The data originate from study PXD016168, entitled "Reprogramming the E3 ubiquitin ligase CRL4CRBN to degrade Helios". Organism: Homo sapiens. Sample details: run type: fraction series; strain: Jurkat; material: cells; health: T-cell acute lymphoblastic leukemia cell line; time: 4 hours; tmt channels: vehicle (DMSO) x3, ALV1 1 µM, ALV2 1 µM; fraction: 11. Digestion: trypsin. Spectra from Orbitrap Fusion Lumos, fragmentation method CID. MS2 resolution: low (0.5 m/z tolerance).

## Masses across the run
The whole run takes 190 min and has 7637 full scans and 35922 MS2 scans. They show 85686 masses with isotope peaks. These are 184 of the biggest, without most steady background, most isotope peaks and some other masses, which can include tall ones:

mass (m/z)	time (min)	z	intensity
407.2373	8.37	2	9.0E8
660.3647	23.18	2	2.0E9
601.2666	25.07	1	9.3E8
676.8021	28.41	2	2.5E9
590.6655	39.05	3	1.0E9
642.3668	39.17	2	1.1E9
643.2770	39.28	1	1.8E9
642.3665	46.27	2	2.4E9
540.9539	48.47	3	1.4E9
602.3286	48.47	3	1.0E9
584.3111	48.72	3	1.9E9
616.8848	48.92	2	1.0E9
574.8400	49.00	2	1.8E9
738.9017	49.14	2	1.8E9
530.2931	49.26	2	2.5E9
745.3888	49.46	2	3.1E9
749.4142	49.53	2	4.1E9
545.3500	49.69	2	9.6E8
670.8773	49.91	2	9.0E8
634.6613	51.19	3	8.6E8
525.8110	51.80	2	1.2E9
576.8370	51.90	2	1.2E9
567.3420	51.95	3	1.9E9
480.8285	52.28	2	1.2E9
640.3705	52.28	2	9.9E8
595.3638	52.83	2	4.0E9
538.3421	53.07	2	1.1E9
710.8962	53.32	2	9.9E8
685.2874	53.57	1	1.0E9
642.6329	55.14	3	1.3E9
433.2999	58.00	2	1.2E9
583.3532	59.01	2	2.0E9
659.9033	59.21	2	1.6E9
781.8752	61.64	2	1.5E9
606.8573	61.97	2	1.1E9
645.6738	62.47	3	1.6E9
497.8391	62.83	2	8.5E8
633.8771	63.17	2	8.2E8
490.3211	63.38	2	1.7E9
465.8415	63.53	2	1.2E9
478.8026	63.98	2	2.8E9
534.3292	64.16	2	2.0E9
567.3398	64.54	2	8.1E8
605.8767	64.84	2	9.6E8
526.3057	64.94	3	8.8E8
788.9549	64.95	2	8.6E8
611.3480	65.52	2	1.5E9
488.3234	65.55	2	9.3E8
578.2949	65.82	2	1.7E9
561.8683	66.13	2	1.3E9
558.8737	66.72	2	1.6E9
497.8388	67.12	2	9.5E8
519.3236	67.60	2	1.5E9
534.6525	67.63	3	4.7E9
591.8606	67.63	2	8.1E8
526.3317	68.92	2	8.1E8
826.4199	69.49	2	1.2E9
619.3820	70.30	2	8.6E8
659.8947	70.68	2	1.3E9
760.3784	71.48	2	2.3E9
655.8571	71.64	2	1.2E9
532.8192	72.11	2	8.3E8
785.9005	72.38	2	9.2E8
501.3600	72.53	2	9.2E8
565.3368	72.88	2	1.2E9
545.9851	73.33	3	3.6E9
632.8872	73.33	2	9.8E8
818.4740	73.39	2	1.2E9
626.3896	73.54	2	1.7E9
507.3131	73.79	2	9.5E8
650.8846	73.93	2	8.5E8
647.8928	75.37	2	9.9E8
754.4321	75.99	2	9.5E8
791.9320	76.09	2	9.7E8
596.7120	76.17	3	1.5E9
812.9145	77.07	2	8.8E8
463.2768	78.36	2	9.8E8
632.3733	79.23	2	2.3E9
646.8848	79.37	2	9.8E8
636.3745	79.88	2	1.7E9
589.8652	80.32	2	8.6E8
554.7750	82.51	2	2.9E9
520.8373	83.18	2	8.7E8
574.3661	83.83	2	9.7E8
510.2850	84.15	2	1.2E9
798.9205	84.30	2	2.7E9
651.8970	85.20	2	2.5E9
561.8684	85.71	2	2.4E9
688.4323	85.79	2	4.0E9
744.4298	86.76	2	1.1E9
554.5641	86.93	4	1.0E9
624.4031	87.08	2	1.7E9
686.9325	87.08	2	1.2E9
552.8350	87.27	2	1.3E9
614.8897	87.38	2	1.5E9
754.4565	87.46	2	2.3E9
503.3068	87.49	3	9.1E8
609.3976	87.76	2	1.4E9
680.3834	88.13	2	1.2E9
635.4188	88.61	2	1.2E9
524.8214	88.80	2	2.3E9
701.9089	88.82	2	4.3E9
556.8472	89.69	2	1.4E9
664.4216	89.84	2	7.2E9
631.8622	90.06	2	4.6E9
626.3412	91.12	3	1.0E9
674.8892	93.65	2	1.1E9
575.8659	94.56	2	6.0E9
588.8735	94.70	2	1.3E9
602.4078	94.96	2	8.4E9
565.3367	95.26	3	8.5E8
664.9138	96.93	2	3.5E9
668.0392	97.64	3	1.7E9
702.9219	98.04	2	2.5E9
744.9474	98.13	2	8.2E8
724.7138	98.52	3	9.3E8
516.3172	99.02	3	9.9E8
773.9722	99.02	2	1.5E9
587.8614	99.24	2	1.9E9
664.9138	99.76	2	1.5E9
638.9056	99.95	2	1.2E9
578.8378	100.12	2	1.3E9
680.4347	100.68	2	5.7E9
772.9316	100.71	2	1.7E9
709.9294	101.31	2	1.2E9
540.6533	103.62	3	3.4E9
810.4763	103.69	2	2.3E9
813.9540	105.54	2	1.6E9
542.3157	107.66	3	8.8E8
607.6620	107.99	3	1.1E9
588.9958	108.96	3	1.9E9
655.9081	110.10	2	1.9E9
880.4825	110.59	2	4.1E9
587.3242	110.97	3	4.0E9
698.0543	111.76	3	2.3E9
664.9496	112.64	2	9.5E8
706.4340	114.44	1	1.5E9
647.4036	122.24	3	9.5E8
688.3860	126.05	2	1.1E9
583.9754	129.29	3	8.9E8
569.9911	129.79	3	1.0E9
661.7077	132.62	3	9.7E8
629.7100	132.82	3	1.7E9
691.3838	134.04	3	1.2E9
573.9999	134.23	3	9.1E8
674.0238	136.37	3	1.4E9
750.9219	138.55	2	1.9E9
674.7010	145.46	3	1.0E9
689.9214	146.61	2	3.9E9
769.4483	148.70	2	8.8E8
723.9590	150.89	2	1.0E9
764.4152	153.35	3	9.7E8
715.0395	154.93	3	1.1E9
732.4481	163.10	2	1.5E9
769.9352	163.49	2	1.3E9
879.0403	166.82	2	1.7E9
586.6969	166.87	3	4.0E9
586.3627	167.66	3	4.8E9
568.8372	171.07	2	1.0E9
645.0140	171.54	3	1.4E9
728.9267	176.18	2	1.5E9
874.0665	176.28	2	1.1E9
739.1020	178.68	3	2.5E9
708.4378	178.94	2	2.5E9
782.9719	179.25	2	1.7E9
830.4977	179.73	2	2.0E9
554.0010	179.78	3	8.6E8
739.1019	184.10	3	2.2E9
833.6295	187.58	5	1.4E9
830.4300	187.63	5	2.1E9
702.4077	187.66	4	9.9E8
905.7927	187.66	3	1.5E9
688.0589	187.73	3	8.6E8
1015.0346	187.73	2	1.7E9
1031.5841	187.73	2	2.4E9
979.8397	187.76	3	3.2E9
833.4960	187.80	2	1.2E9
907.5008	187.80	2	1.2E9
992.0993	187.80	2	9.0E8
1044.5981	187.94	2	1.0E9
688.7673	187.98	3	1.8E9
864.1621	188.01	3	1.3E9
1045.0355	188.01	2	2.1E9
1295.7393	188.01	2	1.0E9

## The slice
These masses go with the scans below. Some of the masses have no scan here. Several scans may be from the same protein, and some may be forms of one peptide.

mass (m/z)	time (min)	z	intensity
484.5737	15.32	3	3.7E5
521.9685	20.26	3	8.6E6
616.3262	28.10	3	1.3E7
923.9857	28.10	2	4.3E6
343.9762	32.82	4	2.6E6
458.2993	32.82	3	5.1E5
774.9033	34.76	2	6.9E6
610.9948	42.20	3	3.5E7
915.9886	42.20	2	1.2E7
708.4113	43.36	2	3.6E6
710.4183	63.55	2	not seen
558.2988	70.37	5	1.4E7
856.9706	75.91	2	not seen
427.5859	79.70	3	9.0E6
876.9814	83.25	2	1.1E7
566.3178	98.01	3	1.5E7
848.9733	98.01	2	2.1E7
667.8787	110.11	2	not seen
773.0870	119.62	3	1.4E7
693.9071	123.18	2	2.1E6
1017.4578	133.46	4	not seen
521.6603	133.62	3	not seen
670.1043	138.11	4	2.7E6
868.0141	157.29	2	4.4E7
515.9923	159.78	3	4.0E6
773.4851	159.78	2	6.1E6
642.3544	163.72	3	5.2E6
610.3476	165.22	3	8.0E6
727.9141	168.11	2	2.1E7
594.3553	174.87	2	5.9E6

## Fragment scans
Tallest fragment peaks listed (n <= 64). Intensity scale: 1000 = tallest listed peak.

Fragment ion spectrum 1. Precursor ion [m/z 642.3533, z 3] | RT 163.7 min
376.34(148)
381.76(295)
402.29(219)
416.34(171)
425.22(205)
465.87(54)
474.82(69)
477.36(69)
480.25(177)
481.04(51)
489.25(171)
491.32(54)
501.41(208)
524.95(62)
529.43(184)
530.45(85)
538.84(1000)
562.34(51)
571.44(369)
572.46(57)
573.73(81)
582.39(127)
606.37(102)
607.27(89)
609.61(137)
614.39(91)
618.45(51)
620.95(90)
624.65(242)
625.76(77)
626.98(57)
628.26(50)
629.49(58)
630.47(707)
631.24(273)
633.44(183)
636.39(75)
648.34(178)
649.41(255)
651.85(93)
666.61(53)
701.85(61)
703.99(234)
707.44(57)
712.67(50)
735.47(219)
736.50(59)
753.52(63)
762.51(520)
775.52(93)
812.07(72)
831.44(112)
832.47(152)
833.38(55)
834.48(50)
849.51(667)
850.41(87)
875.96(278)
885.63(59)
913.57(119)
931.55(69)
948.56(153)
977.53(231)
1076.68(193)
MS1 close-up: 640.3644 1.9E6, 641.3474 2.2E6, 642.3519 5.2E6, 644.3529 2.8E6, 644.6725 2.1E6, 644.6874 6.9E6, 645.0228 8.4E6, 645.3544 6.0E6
Top candidate: (tmt)-FGTNISQVNSFVNLR
Confidence: 99%
Protein: Zinc finger protein 202 (ZNF202, O95125)
Explained peaks: 402.29 -> y3, 416.34 -> b2-18 or y7-18(2+), 465.87 -> y8-18(2+), 474.82 -> y8(2+), 489.25 -> b7(2+), 501.41 -> y4, 538.84 -> y9(2+) or b8(2+), 582.39 -> y10(2+), 630.47 -> y5-18 or b10-18(2+), 648.34 -> y5, 649.41 -> b4, 703.99 -> b11-18(2+), 735.47 -> y6, 736.50 -> y6+i, 753.52 -> b12-18(2+), 762.51 -> b5 or b12(2+), 832.47 -> b6-17 or y7-17, 849.51 -> y7 or b6, 875.96 -> b14(2+), 931.55 -> y8-17, 948.56 -> y8, 977.53 -> b7, 1076.68 -> y9 or b8

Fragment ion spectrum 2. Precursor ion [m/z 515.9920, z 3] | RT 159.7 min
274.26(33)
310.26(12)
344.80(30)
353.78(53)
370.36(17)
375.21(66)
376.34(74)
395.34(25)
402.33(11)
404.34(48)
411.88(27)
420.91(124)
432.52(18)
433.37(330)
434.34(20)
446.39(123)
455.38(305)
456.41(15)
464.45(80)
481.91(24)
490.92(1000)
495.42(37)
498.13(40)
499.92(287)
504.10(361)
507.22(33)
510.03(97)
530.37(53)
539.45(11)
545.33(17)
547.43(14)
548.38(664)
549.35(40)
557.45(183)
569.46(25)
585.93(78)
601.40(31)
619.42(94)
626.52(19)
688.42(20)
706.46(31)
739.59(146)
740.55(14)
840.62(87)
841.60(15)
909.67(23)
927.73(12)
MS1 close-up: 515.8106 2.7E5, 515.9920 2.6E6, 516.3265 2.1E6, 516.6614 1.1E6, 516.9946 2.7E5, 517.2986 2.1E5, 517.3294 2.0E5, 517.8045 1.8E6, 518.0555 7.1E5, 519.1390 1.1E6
Top candidate: (tmt)-LLLGLTSADGK(tmt)
Confidence: 99%
Protein: C-myc promoter-binding protein (DENND4A, Q7Z401)
Explained peaks: 344.80 -> y5-18(2+), 353.78 -> y5(2+), 376.34 -> y1, 395.34 -> y6-18(2+), 404.34 -> y6(2+), 411.88 -> b6-18(2+), 420.91 -> b6(2+), 433.37 -> y2, 434.34 -> y2+i, 455.38 -> b7-18(2+), 464.45 -> b7(2+), 490.92 -> b8-18(2+), 499.92 -> b8(2+), 510.03 -> precursor-18(3+), 530.37 -> y3-18, 548.38 -> y3, 549.35 -> y3+i, 557.45 -> b9(2+), 569.46 -> b3, 585.93 -> b10(2+), 601.40 -> y4-18, 619.42 -> y4, 626.52 -> b4, 706.46 -> y5, 739.59 -> b5, 740.55 -> b5+i, 840.62 -> b6, 841.60 -> b6+i, 909.67 -> b7-18

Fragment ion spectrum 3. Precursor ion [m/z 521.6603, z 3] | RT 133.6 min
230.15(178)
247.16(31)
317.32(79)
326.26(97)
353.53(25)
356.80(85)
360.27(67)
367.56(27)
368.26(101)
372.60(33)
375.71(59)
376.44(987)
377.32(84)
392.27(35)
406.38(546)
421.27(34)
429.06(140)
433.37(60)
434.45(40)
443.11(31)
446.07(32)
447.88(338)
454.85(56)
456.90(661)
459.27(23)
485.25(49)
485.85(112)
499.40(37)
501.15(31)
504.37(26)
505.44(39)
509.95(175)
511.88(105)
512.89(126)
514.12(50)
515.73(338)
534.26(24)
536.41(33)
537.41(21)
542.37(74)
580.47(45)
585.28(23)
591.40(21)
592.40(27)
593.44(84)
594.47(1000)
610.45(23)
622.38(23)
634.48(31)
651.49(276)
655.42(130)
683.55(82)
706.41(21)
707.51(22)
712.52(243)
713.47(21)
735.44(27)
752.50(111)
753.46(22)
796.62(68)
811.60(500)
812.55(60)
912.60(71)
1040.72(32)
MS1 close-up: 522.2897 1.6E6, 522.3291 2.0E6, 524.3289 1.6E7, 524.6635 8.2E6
Top candidate: (tmt)-NVVLGVTQFK(tmt)
Confidence: 99%
Protein: C-myc promoter-binding protein (DENND4A, Q7Z401)
Explained peaks: 326.26 -> y3(2+), 356.80 -> b5(2+), 376.44 -> y1, 377.32 -> y1+i, 406.38 -> b6(2+), 447.88 -> b7-18(2+), 454.85 -> y6(2+), 456.90 -> b7(2+), 505.44 -> y2-18, 515.73 -> precursor-18(3+), 542.37 -> b3, 594.47 -> b9(2+), 610.45 -> y9(2+), 634.48 -> y3-17, 651.49 -> y3, 655.42 -> b4, 712.52 -> b5, 713.47 -> b5+i, 735.44 -> y4-17, 752.50 -> y4, 753.46 -> y4+i, 811.60 -> b6, 812.55 -> b6+i, 912.60 -> b7, 1040.72 -> b8

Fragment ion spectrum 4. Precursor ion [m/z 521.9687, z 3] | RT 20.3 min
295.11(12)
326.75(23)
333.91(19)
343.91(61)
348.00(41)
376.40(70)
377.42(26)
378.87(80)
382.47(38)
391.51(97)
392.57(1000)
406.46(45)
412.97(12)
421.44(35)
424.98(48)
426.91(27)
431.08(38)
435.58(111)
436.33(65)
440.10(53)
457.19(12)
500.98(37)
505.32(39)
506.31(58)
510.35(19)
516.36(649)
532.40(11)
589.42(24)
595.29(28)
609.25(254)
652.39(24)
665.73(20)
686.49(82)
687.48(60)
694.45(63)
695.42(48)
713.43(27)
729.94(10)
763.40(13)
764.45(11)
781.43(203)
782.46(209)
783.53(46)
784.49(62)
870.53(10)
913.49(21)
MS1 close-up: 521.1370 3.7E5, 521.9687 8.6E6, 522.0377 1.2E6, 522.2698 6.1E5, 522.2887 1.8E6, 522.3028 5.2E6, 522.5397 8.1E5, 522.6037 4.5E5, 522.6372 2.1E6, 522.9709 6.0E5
Top candidate: (tmt)-ETPHSPPGGVK(tmt)
Confidence: 99%
Protein: CapZ-interacting protein (RCSD1, Q6JBY9)
Explained peaks: 343.91 -> y5(2+), 376.40 -> y1, 391.51 -> b5(2+), 392.57 -> y6(2+), 435.58 -> y7(2+), 516.36 -> precursor-18(3+), 532.40 -> y3, 589.42 -> y4, 686.49 -> y5, 694.45 -> b4, 781.43 -> b5, 870.53 -> y7

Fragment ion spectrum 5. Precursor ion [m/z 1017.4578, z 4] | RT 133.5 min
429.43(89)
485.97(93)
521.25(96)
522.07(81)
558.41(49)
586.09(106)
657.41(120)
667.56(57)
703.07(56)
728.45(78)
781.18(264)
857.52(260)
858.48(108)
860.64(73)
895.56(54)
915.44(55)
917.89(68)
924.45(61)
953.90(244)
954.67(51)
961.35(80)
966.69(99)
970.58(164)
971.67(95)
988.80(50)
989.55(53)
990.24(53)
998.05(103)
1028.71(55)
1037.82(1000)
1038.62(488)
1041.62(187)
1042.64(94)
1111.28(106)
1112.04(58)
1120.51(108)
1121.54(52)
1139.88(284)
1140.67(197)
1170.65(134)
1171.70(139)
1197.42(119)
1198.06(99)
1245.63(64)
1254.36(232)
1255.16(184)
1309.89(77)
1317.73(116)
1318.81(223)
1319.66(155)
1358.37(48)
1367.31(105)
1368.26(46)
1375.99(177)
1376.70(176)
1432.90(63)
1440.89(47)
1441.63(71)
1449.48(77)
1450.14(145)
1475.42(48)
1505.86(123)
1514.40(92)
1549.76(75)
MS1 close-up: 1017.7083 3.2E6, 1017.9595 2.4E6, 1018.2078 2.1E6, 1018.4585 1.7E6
Top candidate: (tmt)-AEQVAELAEFNENDGFPAGEGEEAGRPGAEDEEMSR
Confidence: 99%
Protein: Helicase SRCAP (SRCAP, Q6ZRS2)
Explained peaks: 429.43 -> b6(2+), 485.97 -> b7(2+), 558.41 -> b3, 586.09 -> b9(2+), 657.41 -> b4, 667.56 -> y12(2+), 703.07 -> y13(2+), 728.45 -> b5, 857.52 -> b6, 858.48 -> b6+i, 860.64 -> y16(2+), 953.90 -> y18(2+), 966.69 -> y27(3+), 970.58 -> b7, 971.67 -> b7+i, 1037.82 -> y20(2+), 1041.62 -> b8, 1042.64 -> b8+i, 1111.28 -> y21(2+), 1120.51 -> y10, 1121.54 -> y10+i, 1139.88 -> y22(2+), 1170.65 -> b9, 1197.42 -> y23(2+), 1254.36 -> y24(2+), 1317.73 -> b10, 1318.81 -> y25(2+), 1375.99 -> y26(2+)

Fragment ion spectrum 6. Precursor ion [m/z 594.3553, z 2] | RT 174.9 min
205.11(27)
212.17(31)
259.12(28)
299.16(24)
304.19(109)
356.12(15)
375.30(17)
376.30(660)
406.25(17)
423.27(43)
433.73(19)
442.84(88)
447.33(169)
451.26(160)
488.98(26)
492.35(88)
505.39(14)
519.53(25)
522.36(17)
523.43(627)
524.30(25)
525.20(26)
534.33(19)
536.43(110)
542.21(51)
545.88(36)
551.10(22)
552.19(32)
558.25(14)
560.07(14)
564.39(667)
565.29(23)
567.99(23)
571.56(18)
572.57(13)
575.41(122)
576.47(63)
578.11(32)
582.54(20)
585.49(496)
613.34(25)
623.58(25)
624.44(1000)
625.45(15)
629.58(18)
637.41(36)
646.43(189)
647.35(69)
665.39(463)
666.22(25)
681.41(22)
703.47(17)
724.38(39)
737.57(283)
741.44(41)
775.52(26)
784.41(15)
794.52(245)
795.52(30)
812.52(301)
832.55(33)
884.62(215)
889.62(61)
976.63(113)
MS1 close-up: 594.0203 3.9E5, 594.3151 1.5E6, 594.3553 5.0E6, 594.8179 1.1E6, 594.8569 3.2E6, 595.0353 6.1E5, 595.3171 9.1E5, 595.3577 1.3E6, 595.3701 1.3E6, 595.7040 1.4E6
Top candidate: GFVFITFK(tmt)
Confidence: 99%
Protein: Heterogeneous nuclear ribonucleoprotein A/B (HNRNPAB, Q99729)
Explained peaks: 205.11 -> b2, 304.19 -> b3, 376.30 -> y1, 423.27 -> a4, 442.84 -> y5(2+), 451.26 -> b4, 492.35 -> y6(2+), 523.43 -> y2, 524.30 -> y2+i, 536.43 -> a5, 564.39 -> b5, 565.29 -> b5+i, 585.49 -> precursor-18(2+), 624.44 -> y3, 625.45 -> y3+i, 637.41 -> a6, 665.39 -> b6, 666.22 -> b6+i, 737.57 -> y4, 794.52 -> b7-18, 795.52 -> b7-18+i, 812.52 -> b7, 884.62 -> y5

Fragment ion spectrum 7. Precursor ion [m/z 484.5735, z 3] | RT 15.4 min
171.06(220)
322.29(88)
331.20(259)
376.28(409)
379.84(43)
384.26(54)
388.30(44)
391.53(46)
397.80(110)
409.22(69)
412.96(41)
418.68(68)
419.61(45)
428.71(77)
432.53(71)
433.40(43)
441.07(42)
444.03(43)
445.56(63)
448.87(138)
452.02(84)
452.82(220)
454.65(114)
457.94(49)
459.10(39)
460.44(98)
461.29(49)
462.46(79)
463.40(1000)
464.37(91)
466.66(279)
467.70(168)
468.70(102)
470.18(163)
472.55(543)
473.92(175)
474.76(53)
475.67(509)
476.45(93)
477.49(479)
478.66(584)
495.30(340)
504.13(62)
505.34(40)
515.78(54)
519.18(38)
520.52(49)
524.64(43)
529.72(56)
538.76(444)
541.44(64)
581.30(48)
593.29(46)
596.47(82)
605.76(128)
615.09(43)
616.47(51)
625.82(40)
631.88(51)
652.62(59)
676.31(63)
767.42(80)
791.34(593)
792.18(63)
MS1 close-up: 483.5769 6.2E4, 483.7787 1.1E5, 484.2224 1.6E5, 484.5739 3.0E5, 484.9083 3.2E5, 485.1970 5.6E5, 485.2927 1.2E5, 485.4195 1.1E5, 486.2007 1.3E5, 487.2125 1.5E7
Top candidate: unidentified

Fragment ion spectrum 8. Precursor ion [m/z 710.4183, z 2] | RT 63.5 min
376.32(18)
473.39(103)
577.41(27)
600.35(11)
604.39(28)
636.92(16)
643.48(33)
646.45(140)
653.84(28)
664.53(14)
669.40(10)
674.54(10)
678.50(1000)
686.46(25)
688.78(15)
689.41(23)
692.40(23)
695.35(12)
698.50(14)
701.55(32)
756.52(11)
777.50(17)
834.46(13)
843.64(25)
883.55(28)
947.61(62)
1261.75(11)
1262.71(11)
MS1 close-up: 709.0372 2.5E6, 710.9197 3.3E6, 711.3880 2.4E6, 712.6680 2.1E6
Top candidate: (tmt)-AM(ox)ESIGLPK(tmt)
Confidence: 99%
Protein: Ras GTPase-activating-like protein IQGAP2 (IQGAP2, Q13576)
Explained peaks: 376.32 -> y1, 473.39 -> y2, 577.41 -> b3, 643.48 -> y4, 646.45 -> b4-18, 701.55 -> precursor-18(2+), 777.50 -> b5, 834.46 -> b6, 843.64 -> y6, 947.61 -> b7

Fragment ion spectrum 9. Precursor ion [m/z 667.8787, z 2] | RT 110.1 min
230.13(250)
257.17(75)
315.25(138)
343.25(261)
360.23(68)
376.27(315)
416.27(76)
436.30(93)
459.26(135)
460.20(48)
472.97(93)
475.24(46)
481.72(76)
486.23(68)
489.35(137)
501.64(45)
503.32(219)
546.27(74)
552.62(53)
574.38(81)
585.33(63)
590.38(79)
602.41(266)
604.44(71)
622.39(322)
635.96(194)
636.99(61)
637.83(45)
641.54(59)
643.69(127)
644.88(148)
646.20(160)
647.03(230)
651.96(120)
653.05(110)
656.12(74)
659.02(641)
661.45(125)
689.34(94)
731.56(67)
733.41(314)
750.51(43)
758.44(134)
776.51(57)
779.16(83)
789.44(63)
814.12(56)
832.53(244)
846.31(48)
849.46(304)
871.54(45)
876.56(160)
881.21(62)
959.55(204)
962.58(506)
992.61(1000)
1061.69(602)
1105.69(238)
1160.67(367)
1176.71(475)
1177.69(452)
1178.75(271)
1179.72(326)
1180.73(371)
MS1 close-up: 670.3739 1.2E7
Top candidate: (tmt)-LC(cam)VSC(cam)LVVR
Confidence: 99%
Protein: Putative Polycomb group protein ASXL2 (ASXL2, Q76L83)
Explained peaks: 257.17 -> y2-17, 315.25 -> a1, 343.25 -> b1, 475.24 -> a2, 503.32 -> b2, 574.38 -> a3, 585.33 -> b3-17, 602.41 -> b3, 659.02 -> precursor-18(2+), 661.45 -> a4, 689.34 -> b4, 733.41 -> y6, 832.53 -> y7, 849.46 -> b5, 962.58 -> b6, 992.61 -> y8, 1061.69 -> b7, 1160.67 -> b8

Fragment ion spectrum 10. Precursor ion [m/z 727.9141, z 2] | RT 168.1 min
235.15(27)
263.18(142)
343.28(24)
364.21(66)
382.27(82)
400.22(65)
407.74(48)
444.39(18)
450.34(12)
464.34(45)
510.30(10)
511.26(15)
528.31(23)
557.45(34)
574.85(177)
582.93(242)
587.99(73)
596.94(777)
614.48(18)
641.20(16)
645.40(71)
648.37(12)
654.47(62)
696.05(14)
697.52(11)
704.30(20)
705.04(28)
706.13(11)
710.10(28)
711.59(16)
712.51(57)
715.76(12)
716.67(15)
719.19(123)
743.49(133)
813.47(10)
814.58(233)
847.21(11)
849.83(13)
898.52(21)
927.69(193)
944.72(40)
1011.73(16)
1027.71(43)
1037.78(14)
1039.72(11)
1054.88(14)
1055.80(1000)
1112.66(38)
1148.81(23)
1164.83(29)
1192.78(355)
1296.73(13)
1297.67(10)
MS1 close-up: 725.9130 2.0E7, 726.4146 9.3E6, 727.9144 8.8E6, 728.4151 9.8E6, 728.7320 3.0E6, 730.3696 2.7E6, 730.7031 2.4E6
Top candidate: (tmt)-LTLGEALQHPF
Confidence: 99%
Protein: Dual specificity protein kinase CLK2 (CLK2, P49760)
Explained peaks: 263.18 -> y2, 343.28 -> b1, 382.27 -> y3-18, 400.22 -> y3, 444.39 -> b2, 528.31 -> y4, 557.45 -> b3, 596.94 -> b9(2+), 645.40 -> b10(2+), 712.51 -> y6, 719.19 -> precursor-18(2+), 743.49 -> b5, 814.58 -> b6, 898.52 -> y8, 927.69 -> b7, 1027.71 -> a8, 1055.80 -> b8, 1112.66 -> y10, 1164.83 -> a9, 1192.78 -> b9

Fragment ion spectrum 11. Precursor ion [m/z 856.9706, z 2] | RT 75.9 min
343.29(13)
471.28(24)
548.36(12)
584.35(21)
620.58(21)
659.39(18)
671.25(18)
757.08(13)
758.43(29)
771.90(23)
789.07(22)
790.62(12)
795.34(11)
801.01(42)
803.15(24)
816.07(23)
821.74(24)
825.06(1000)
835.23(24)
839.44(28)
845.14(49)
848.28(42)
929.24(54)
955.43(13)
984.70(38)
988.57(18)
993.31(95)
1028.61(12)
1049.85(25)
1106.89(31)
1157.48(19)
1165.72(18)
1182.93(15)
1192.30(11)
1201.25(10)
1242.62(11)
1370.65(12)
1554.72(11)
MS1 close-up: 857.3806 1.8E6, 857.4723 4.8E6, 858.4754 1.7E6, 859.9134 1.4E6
Top candidate: (tmt)-LQGMVTETTM(ox)K(tmt)
Confidence: 90%
Protein: Kinesin-like protein KIF23 (KIF23, Q02241)
Explained peaks: 343.29 -> b1, 471.28 -> b2, 584.35 -> y8-18(2+), 659.39 -> b4, 758.43 -> b5, 988.57 -> b7

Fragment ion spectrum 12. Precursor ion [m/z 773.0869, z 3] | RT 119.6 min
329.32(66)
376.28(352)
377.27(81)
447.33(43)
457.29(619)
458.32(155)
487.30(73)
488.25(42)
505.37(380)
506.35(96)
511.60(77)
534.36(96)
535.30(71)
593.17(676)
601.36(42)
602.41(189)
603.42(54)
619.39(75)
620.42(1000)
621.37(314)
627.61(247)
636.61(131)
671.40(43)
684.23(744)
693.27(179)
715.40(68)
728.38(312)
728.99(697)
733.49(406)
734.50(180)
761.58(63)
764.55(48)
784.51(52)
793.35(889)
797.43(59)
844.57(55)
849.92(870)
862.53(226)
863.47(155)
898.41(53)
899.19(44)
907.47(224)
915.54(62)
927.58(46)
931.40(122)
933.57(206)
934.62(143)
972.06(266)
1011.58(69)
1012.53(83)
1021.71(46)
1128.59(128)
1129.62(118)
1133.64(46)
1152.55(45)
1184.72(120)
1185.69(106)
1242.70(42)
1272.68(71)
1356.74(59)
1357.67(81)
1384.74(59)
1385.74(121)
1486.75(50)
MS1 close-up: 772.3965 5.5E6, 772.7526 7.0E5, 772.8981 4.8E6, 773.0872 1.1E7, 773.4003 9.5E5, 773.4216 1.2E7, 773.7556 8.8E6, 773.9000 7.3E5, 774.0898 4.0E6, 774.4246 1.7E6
Top candidate: (tmt)-VQPPQQNYSLAELDEK(tmt)
Confidence: 99%
Protein: MAP3K12-binding inhibitory protein 1 (MBIP, Q9NS73)
Explained peaks: 329.32 -> b1, 376.28 -> y1, 377.27 -> y1+i, 457.29 -> b2, 458.32 -> b2+i, 487.30 -> y2-18, 505.37 -> y2, 506.35 -> y2+i, 593.17 -> b8(2+), 602.41 -> y3-18, 620.42 -> y3, 621.37 -> y3+i, 627.61 -> b9-18(2+), 636.61 -> b9(2+), 684.23 -> b10-18(2+), 693.27 -> b10(2+), 715.40 -> y4-18, 728.38 -> b11(2+), 733.49 -> y4, 734.50 -> y4+i, 793.35 -> b12(2+), 844.57 -> y5-18, 849.92 -> b13(2+), 862.53 -> y5, 863.47 -> y5+i, 915.54 -> y6-18, 931.40 -> y14(2+), 933.57 -> y6, 934.62 -> y6+i, 1021.71 -> b7, 1133.64 -> y8, 1184.72 -> b8, 1185.69 -> b8+i, 1384.74 -> b10

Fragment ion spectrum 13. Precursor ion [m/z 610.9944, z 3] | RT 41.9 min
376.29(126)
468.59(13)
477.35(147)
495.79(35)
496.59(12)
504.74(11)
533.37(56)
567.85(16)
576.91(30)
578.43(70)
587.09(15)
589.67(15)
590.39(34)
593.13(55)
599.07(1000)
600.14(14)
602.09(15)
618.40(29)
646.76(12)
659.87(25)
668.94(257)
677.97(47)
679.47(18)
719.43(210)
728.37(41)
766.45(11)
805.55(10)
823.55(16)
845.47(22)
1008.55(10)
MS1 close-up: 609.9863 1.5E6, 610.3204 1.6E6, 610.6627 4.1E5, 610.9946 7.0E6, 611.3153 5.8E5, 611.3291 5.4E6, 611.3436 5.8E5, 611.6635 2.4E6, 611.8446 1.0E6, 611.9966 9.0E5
Top candidate: (tmt)-MASAPASYGSTTTK(tmt)
Confidence: 99%
Protein: Sec1 family domain-containing protein 1 (SCFD1, Q8WVM8)
Explained peaks: 376.29 -> y1, 477.35 -> y2, 495.79 -> b8-18(2+), 533.37 -> b9(2+), 576.91 -> b10(2+), 578.43 -> y3, 590.39 -> b4, 618.40 -> b11-18(2+), 668.94 -> b12-18(2+), 677.97 -> b12(2+), 719.43 -> b13-18(2+), 728.37 -> b13(2+), 845.47 -> b7, 1008.55 -> b8

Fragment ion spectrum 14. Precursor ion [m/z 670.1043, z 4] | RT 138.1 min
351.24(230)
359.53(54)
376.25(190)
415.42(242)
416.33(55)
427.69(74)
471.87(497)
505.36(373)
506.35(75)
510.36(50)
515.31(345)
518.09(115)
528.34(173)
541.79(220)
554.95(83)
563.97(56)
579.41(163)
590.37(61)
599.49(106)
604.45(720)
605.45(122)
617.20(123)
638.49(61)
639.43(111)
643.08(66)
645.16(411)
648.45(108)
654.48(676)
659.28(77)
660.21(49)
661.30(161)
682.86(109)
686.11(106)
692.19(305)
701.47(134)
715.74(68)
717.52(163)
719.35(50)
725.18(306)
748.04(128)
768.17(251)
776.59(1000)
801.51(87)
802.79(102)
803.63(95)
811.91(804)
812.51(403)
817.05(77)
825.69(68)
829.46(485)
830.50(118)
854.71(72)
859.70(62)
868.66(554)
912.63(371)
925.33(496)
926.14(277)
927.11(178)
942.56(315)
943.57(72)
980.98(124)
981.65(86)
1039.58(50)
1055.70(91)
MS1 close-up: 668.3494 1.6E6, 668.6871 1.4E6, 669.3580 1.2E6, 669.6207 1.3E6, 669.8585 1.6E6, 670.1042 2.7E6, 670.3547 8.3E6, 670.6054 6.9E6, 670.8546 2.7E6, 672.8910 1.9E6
Top candidate: (tmt)-GEVWQLLAGC(cam)HNNDHLVEK(tmt)
Confidence: 99%
Protein: Rab GTPase-activating protein 1 (RABGAP1, Q9Y3P9)
Explained peaks: 376.25 -> y1, 415.42 -> b5(2+), 505.36 -> y2, 506.35 -> y2+i, 515.31 -> b3, 518.09 -> y11(3+), 579.41 -> y13(3+), 599.49 -> y8(2+), 604.45 -> y3, 605.45 -> y3+i, 617.20 -> y14(3+), 654.48 -> b15(3+), 692.19 -> b16(3+), 701.47 -> b4, 717.52 -> y4, 725.18 -> b17(3+), 748.04 -> y10(2+), 776.59 -> y11(2+), 801.51 -> a5, 811.91 -> y12(2+), 829.46 -> b5, 830.50 -> b5+i, 854.71 -> y5, 868.66 -> y13(2+), 912.63 -> b14(2+), 925.33 -> y14(2+), 942.56 -> b6, 943.57 -> b6+i, 980.98 -> b15(2+), 1055.70 -> b7

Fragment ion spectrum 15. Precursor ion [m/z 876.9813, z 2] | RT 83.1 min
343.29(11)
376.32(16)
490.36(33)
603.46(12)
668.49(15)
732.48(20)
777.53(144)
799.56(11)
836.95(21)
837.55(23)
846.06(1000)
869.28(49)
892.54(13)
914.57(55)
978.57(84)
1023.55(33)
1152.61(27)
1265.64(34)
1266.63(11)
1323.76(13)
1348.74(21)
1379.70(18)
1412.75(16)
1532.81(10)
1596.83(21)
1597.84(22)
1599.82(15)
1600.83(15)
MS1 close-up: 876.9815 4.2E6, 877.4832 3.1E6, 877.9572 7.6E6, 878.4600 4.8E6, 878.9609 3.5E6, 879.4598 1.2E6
Top candidate: (tmt)-SDNSFNQELLK(tmt)
Confidence: 60%
Protein: C-myc promoter-binding protein (DENND4A, Q7Z401), if the peptide is right
Explained peaks: 376.32 -> y1

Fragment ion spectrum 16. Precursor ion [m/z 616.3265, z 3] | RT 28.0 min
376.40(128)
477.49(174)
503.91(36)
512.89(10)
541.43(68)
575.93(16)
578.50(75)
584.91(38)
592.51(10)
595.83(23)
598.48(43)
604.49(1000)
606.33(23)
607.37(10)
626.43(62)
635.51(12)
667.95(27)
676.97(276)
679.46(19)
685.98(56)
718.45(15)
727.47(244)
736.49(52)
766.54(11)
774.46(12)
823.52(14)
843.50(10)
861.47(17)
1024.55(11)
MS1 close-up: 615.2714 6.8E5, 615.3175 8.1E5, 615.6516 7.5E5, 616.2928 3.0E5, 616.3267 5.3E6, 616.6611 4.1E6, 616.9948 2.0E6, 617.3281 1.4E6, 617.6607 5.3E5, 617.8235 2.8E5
Against scan 13, the neutral mass is about 16.00 Da heavier. Recurring here: that scan's y1, y2 and y3. Moved by the same mass, divided by the ion's charge: scan 13's b4 to 606.33, b7 to 861.47, b8 to 1024.55, b9(2+) to 541.43, b10(2+) to 584.91.
Top candidate: (tmt)-M(ox)ASAPASYGSTTTK(tmt)
Confidence: 99%
Protein: Sec1 family domain-containing protein 1 (SCFD1, Q8WVM8)
Explained peaks: 376.40 -> y1, 477.49 -> y2, 503.91 -> b8-18(2+), 541.43 -> b9(2+), 578.50 -> y3, 584.91 -> b10(2+), 606.33 -> b4, 607.37 -> b4+i, 626.43 -> b11-18(2+), 676.97 -> b12-18(2+), 685.98 -> b12(2+), 766.54 -> y5, 774.46 -> b6, 861.47 -> b7, 1024.55 -> b8

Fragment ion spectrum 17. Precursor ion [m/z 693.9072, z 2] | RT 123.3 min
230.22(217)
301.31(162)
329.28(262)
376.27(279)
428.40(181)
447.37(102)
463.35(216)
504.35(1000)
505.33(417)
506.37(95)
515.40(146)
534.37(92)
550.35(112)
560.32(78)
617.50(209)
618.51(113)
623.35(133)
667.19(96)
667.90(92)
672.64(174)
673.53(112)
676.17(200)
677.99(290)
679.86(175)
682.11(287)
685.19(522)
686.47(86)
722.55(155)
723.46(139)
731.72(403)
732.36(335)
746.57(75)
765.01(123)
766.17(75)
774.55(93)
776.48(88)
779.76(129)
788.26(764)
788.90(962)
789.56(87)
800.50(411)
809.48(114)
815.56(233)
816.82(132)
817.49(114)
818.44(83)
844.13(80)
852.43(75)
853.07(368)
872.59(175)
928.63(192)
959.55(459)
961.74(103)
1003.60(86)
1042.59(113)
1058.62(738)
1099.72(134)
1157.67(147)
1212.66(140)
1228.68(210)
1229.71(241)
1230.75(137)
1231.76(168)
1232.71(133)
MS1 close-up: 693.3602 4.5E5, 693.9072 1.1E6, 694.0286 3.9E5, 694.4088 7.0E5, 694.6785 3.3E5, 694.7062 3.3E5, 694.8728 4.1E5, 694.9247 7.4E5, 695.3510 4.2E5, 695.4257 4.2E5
Top candidate: (tmt)-VVSWNINGIR
Confidence: 99%
Protein: DNA-(apurinic or apyrimidinic site) endonuclease 2 (APEX2, Q9UBZ4)
Explained peaks: 301.31 -> a1, 329.28 -> b1, 428.40 -> b2, 515.40 -> b3, 685.19 -> precursor-18(2+), 686.47 -> y6, 815.56 -> b5, 872.59 -> y7, 928.63 -> b6, 959.55 -> y8, 1042.59 -> b7, 1058.62 -> y9, 1099.72 -> b8, 1212.66 -> b9

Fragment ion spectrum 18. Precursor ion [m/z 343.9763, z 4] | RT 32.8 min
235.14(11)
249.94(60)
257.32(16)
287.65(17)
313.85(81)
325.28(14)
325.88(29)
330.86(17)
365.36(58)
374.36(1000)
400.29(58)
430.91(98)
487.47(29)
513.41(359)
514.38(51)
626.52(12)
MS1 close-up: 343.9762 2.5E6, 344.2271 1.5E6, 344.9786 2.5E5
Top candidate: (tmt)-AVLIPHHK(tmt)
Confidence: 99%
Protein: SEC23-interacting protein (SEC23IP, Q9Y6Y8)
Explained peaks: 249.94 -> y4(3+), 313.85 -> b4(2+), 325.88 -> y3(2+), 365.36 -> y4-18(2+), 374.36 -> y4(2+), 400.29 -> b2, 430.91 -> y5(2+) or b6(2+), 487.47 -> y6(2+), 513.41 -> y2 or b3, 626.52 -> b4

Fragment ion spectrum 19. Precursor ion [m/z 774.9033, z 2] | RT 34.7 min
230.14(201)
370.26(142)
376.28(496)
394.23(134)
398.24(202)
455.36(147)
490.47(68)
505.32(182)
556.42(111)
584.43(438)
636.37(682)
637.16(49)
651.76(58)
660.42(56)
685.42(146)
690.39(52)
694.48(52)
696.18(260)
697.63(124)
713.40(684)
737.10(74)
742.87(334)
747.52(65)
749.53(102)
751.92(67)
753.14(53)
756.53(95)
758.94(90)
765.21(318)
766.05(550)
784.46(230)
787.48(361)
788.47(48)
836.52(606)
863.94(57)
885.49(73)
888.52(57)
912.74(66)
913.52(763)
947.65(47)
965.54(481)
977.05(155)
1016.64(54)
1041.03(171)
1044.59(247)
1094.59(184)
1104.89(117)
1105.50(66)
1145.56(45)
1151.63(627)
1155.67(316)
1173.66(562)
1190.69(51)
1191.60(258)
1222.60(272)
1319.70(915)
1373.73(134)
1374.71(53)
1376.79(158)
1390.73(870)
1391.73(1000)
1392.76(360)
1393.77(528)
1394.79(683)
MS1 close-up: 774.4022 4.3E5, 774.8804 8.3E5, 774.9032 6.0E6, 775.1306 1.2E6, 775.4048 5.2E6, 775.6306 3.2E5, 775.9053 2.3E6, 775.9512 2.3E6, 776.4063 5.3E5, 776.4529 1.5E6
Top candidate: (tmt)-PAGEEAEMEK(tmt)
Confidence: 99%
Protein: CapZ-interacting protein (RCSD1, Q6JBY9)
Explained peaks: 370.26 -> a2, 376.28 -> y1, 398.24 -> b2, 455.36 -> b3, 505.32 -> y2, 556.42 -> a4, 584.43 -> b4, 636.37 -> y3, 685.42 -> a5, 713.40 -> b5, 747.52 -> y4-18, 766.05 -> precursor-18(2+), 784.46 -> b6, 836.52 -> y5, 885.49 -> a7, 913.52 -> b7, 947.65 -> y6-18, 965.54 -> y6, 1016.64 -> a8, 1044.59 -> b8, 1094.59 -> y7, 1145.56 -> a9, 1151.63 -> y8, 1173.66 -> b9, 1222.60 -> y9

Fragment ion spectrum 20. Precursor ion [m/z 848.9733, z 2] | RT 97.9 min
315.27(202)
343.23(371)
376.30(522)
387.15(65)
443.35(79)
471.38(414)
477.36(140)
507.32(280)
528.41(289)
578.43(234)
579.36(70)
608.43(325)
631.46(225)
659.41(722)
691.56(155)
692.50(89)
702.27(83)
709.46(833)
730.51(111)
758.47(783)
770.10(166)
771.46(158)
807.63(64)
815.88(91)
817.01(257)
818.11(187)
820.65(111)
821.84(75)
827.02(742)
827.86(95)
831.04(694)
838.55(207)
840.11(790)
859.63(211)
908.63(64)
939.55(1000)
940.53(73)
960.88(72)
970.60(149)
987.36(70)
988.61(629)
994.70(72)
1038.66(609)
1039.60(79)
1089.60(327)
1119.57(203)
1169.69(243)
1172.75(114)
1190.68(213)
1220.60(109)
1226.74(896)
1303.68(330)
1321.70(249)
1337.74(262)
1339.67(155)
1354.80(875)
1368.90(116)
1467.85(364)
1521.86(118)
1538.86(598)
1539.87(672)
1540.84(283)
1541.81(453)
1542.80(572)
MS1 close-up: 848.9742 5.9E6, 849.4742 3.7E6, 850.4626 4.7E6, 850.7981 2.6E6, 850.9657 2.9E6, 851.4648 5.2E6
Against scan 11, this peptide measures about 15.99 Da lighter. Shared peaks include that scan's b1, b2, b4, b5 and b7.
Top candidate: (tmt)-LQGMVTETTMK(tmt)
Confidence: 99%
Protein: Kinesin-like protein KIF23 (KIF23, Q02241)
Explained peaks: 315.27 -> a1, 343.23 -> b1, 376.30 -> y1, 443.35 -> a2, 471.38 -> b2, 507.32 -> y2, 528.41 -> b3, 608.43 -> y3, 631.46 -> a4, 659.41 -> b4, 709.46 -> y4, 730.51 -> a5, 758.47 -> b5, 838.55 -> y5, 840.11 -> precursor-18(2+), 859.63 -> b6, 939.55 -> y6, 940.53 -> y6+i, 970.60 -> b7-18, 988.61 -> b7, 1038.66 -> y7, 1039.60 -> y7+i, 1089.60 -> b8, 1169.69 -> y8, 1172.75 -> b9-18, 1190.68 -> b9, 1226.74 -> y9, 1303.68 -> b10-18, 1321.70 -> b10, 1337.74 -> y10-17, 1354.80 -> y10

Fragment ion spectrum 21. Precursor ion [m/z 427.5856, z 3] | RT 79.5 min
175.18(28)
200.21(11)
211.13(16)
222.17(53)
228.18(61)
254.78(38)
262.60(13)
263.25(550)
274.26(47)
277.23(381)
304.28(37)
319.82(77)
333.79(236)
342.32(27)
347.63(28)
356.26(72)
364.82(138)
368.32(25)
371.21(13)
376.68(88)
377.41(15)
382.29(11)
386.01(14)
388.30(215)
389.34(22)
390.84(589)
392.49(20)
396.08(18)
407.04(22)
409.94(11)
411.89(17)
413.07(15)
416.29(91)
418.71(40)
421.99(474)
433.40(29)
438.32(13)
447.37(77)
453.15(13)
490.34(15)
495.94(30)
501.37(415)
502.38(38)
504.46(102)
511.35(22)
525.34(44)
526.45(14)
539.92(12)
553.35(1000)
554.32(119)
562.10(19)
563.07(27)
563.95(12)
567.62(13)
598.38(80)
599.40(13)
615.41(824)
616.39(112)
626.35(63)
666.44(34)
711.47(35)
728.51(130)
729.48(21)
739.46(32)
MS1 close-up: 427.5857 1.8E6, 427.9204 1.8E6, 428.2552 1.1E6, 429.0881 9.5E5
Top candidate: (tmt)-WHLNLNVR
Confidence: 99%
Protein: Rab GTPase-activating protein 1 (RABGAP1, Q9Y3P9)
Explained peaks: 175.18 -> y1, 274.26 -> y2, 277.23 -> b2(2+), 333.79 -> b3(2+), 364.82 -> y6(2+), 388.30 -> y3, 389.34 -> y3+i, 390.84 -> b4(2+), 416.29 -> b1, 421.99 -> precursor-18(3+), 433.40 -> y7(2+), 447.37 -> b5(2+), 501.37 -> y4, 502.38 -> y4+i, 504.46 -> b6(2+), 525.34 -> a2, 553.35 -> b2, 554.32 -> b2+i, 598.38 -> y5-17, 599.40 -> y5-17+i, 615.41 -> y5, 616.39 -> y5+i, 666.44 -> b3, 711.47 -> y6-17, 728.51 -> y6, 729.48 -> y6+i

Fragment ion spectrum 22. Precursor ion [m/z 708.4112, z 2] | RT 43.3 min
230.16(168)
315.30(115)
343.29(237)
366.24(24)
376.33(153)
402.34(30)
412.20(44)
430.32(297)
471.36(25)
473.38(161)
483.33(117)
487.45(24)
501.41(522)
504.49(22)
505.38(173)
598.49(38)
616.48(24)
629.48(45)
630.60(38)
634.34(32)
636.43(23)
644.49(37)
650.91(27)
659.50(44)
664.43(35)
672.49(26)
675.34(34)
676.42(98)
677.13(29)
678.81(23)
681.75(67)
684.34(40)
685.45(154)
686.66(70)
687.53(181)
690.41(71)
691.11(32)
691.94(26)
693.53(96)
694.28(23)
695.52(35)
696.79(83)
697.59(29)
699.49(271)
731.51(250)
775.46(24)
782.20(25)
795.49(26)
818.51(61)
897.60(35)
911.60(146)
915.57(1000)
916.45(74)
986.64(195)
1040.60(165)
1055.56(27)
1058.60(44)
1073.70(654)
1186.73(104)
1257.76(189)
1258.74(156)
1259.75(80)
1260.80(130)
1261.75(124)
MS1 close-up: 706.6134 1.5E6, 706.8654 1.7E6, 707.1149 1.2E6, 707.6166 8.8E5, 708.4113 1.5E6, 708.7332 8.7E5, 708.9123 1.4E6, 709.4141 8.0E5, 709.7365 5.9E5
Top candidate: (tmt)-ISAPSPEEK(tmt)
Confidence: 99%
Protein: Cytohesin-3 (CYTH3, O43739)
Explained peaks: 315.30 -> a1, 343.29 -> b1, 366.24 -> y4(2+), 376.33 -> y1, 402.34 -> a2, 430.32 -> b2, 473.38 -> a3, 483.33 -> b3-18, 487.45 -> y2-18, 501.41 -> b3, 505.38 -> y2, 598.49 -> b4, 616.48 -> y3-18, 634.34 -> y3, 685.45 -> b5, 699.49 -> precursor-18(2+), 731.51 -> y4, 818.51 -> y5, 897.60 -> y6-18, 911.60 -> b7, 915.57 -> y6, 916.45 -> y6+i, 986.64 -> y7, 1040.60 -> b8, 1055.56 -> y8-18, 1073.70 -> y8

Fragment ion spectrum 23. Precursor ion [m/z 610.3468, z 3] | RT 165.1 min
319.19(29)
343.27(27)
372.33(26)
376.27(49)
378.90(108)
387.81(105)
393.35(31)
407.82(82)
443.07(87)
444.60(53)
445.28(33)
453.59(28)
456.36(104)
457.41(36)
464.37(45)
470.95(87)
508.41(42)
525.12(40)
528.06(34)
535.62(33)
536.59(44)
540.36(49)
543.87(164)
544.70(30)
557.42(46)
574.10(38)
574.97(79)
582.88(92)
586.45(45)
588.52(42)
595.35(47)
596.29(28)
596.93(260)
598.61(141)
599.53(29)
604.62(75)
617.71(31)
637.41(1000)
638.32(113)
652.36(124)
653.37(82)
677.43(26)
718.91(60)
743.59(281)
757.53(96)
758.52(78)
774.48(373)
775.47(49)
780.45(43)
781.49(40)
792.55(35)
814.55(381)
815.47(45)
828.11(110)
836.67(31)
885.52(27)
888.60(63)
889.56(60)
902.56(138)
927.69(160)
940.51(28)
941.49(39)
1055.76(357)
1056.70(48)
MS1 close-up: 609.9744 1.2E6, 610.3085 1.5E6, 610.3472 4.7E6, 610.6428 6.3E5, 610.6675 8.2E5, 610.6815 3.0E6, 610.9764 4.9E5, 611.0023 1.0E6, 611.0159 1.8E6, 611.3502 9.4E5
Compared with scan 10, the neutral mass is about 374.20 Da heavier. Shared peaks include scan 10's b1, b3, b5, b6, b7, b8 and b9(2+). Moved by the same mass: that scan's y2 to 637.41 (y5 here), y3 to 774.48 (y6 here), y4 to 902.56 (y7 here).
Top candidate: (tmt)-LTLGEALQHPFFAR
Confidence: 99%
Protein: Dual specificity protein kinase CLK2 (CLK2, P49760)
Explained peaks: 343.27 -> b1, 376.27 -> y3-17, 387.81 -> y6(2+), 393.35 -> y3, 407.82 -> b6(2+), 464.37 -> b7(2+), 508.41 -> y8(2+), 540.36 -> y4, 543.87 -> y9(2+), 557.42 -> b3, 596.93 -> b9(2+), 637.41 -> y5, 638.32 -> y5+i, 743.59 -> b5, 757.53 -> y6-17, 774.48 -> y6, 775.47 -> y6+i, 792.55 -> b12(2+), 814.55 -> b6, 815.47 -> b6+i, 828.11 -> b13(2+), 902.56 -> y7, 927.69 -> b7, 1055.76 -> b8, 1056.70 -> b8+i

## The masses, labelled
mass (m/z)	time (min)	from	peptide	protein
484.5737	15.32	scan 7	not assigned	-
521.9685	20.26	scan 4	(tmt)-ETPHSPPGGVK(tmt)	RCSD1
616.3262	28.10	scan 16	(tmt)-M(ox)ASAPASYGSTTTK(tmt)	SCFD1
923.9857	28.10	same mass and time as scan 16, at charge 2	(tmt)-M(ox)ASAPASYGSTTTK(tmt)	SCFD1
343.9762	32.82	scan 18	(tmt)-AVLIPHHK(tmt)	SEC23IP
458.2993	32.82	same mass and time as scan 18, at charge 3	(tmt)-AVLIPHHK(tmt)	SEC23IP
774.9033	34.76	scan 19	(tmt)-PAGEEAEMEK(tmt)	RCSD1
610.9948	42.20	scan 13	(tmt)-MASAPASYGSTTTK(tmt)	SCFD1
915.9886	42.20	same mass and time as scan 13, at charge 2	(tmt)-MASAPASYGSTTTK(tmt)	SCFD1
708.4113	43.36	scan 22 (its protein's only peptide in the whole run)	(tmt)-ISAPSPEEK(tmt)	CYTH3 (rests on one peptide)
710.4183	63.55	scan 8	(tmt)-AM(ox)ESIGLPK(tmt)	IQGAP2
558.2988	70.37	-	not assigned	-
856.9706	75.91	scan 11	(tmt)-LQGMVTETTM(ox)K(tmt)	KIF23
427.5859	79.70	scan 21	(tmt)-WHLNLNVR	RABGAP1
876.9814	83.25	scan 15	(tmt)-SDNSFNQELLK(tmt) (uncertain)	DENND4A, if the peptide is right
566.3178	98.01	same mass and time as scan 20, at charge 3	(tmt)-LQGMVTETTMK(tmt)	KIF23
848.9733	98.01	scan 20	(tmt)-LQGMVTETTMK(tmt)	KIF23
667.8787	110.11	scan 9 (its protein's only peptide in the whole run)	(tmt)-LC(cam)VSC(cam)LVVR	ASXL2 (rests on one peptide)
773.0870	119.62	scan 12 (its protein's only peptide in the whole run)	(tmt)-VQPPQQNYSLAELDEK(tmt)	MBIP (rests on one peptide)
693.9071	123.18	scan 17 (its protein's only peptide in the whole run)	(tmt)-VVSWNINGIR	APEX2 (rests on one peptide)
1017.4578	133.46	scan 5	(tmt)-AEQVAELAEFNENDGFPAGEGEEAGRPGAEDEEMSR	SRCAP
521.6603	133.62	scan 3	(tmt)-NVVLGVTQFK(tmt)	DENND4A
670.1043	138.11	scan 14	(tmt)-GEVWQLLAGC(cam)HNNDHLVEK(tmt)	RABGAP1
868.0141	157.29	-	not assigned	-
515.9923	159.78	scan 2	(tmt)-LLLGLTSADGK(tmt)	DENND4A
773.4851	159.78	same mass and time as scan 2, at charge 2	(tmt)-LLLGLTSADGK(tmt)	DENND4A
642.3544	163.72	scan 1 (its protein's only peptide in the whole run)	(tmt)-FGTNISQVNSFVNLR	ZNF202 (rests on one peptide)
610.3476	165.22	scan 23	(tmt)-LTLGEALQHPFFAR	CLK2
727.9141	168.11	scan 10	(tmt)-LTLGEALQHPF	CLK2
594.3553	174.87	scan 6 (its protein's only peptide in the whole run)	GFVFITFK(tmt)	HNRNPAB (rests on one peptide)

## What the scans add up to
- Scans 2 and 3: 2 peptides of C-myc promoter-binding protein (DENND4A, Q7Z401). These scans cover residues 290-300 and 876-885 of its 1863 residues. Scan 15 may belong here too.
- Scans 4 and 19: 2 peptides of CapZ-interacting protein (RCSD1, Q6JBY9). These scans cover residues 304-313 and 347-357 of its 416 residues.
- Scans 10 and 23: 2 peptides of Dual specificity protein kinase CLK2 (CLK2, P49760). These scans cover residues 468-481 of its 499 residues.
- Scans 14 and 21: 2 peptides of Rab GTPase-activating protein 1 (RABGAP1, Q9Y3P9). These scans cover residues 548-555 and 573-591 of its 1069 residues.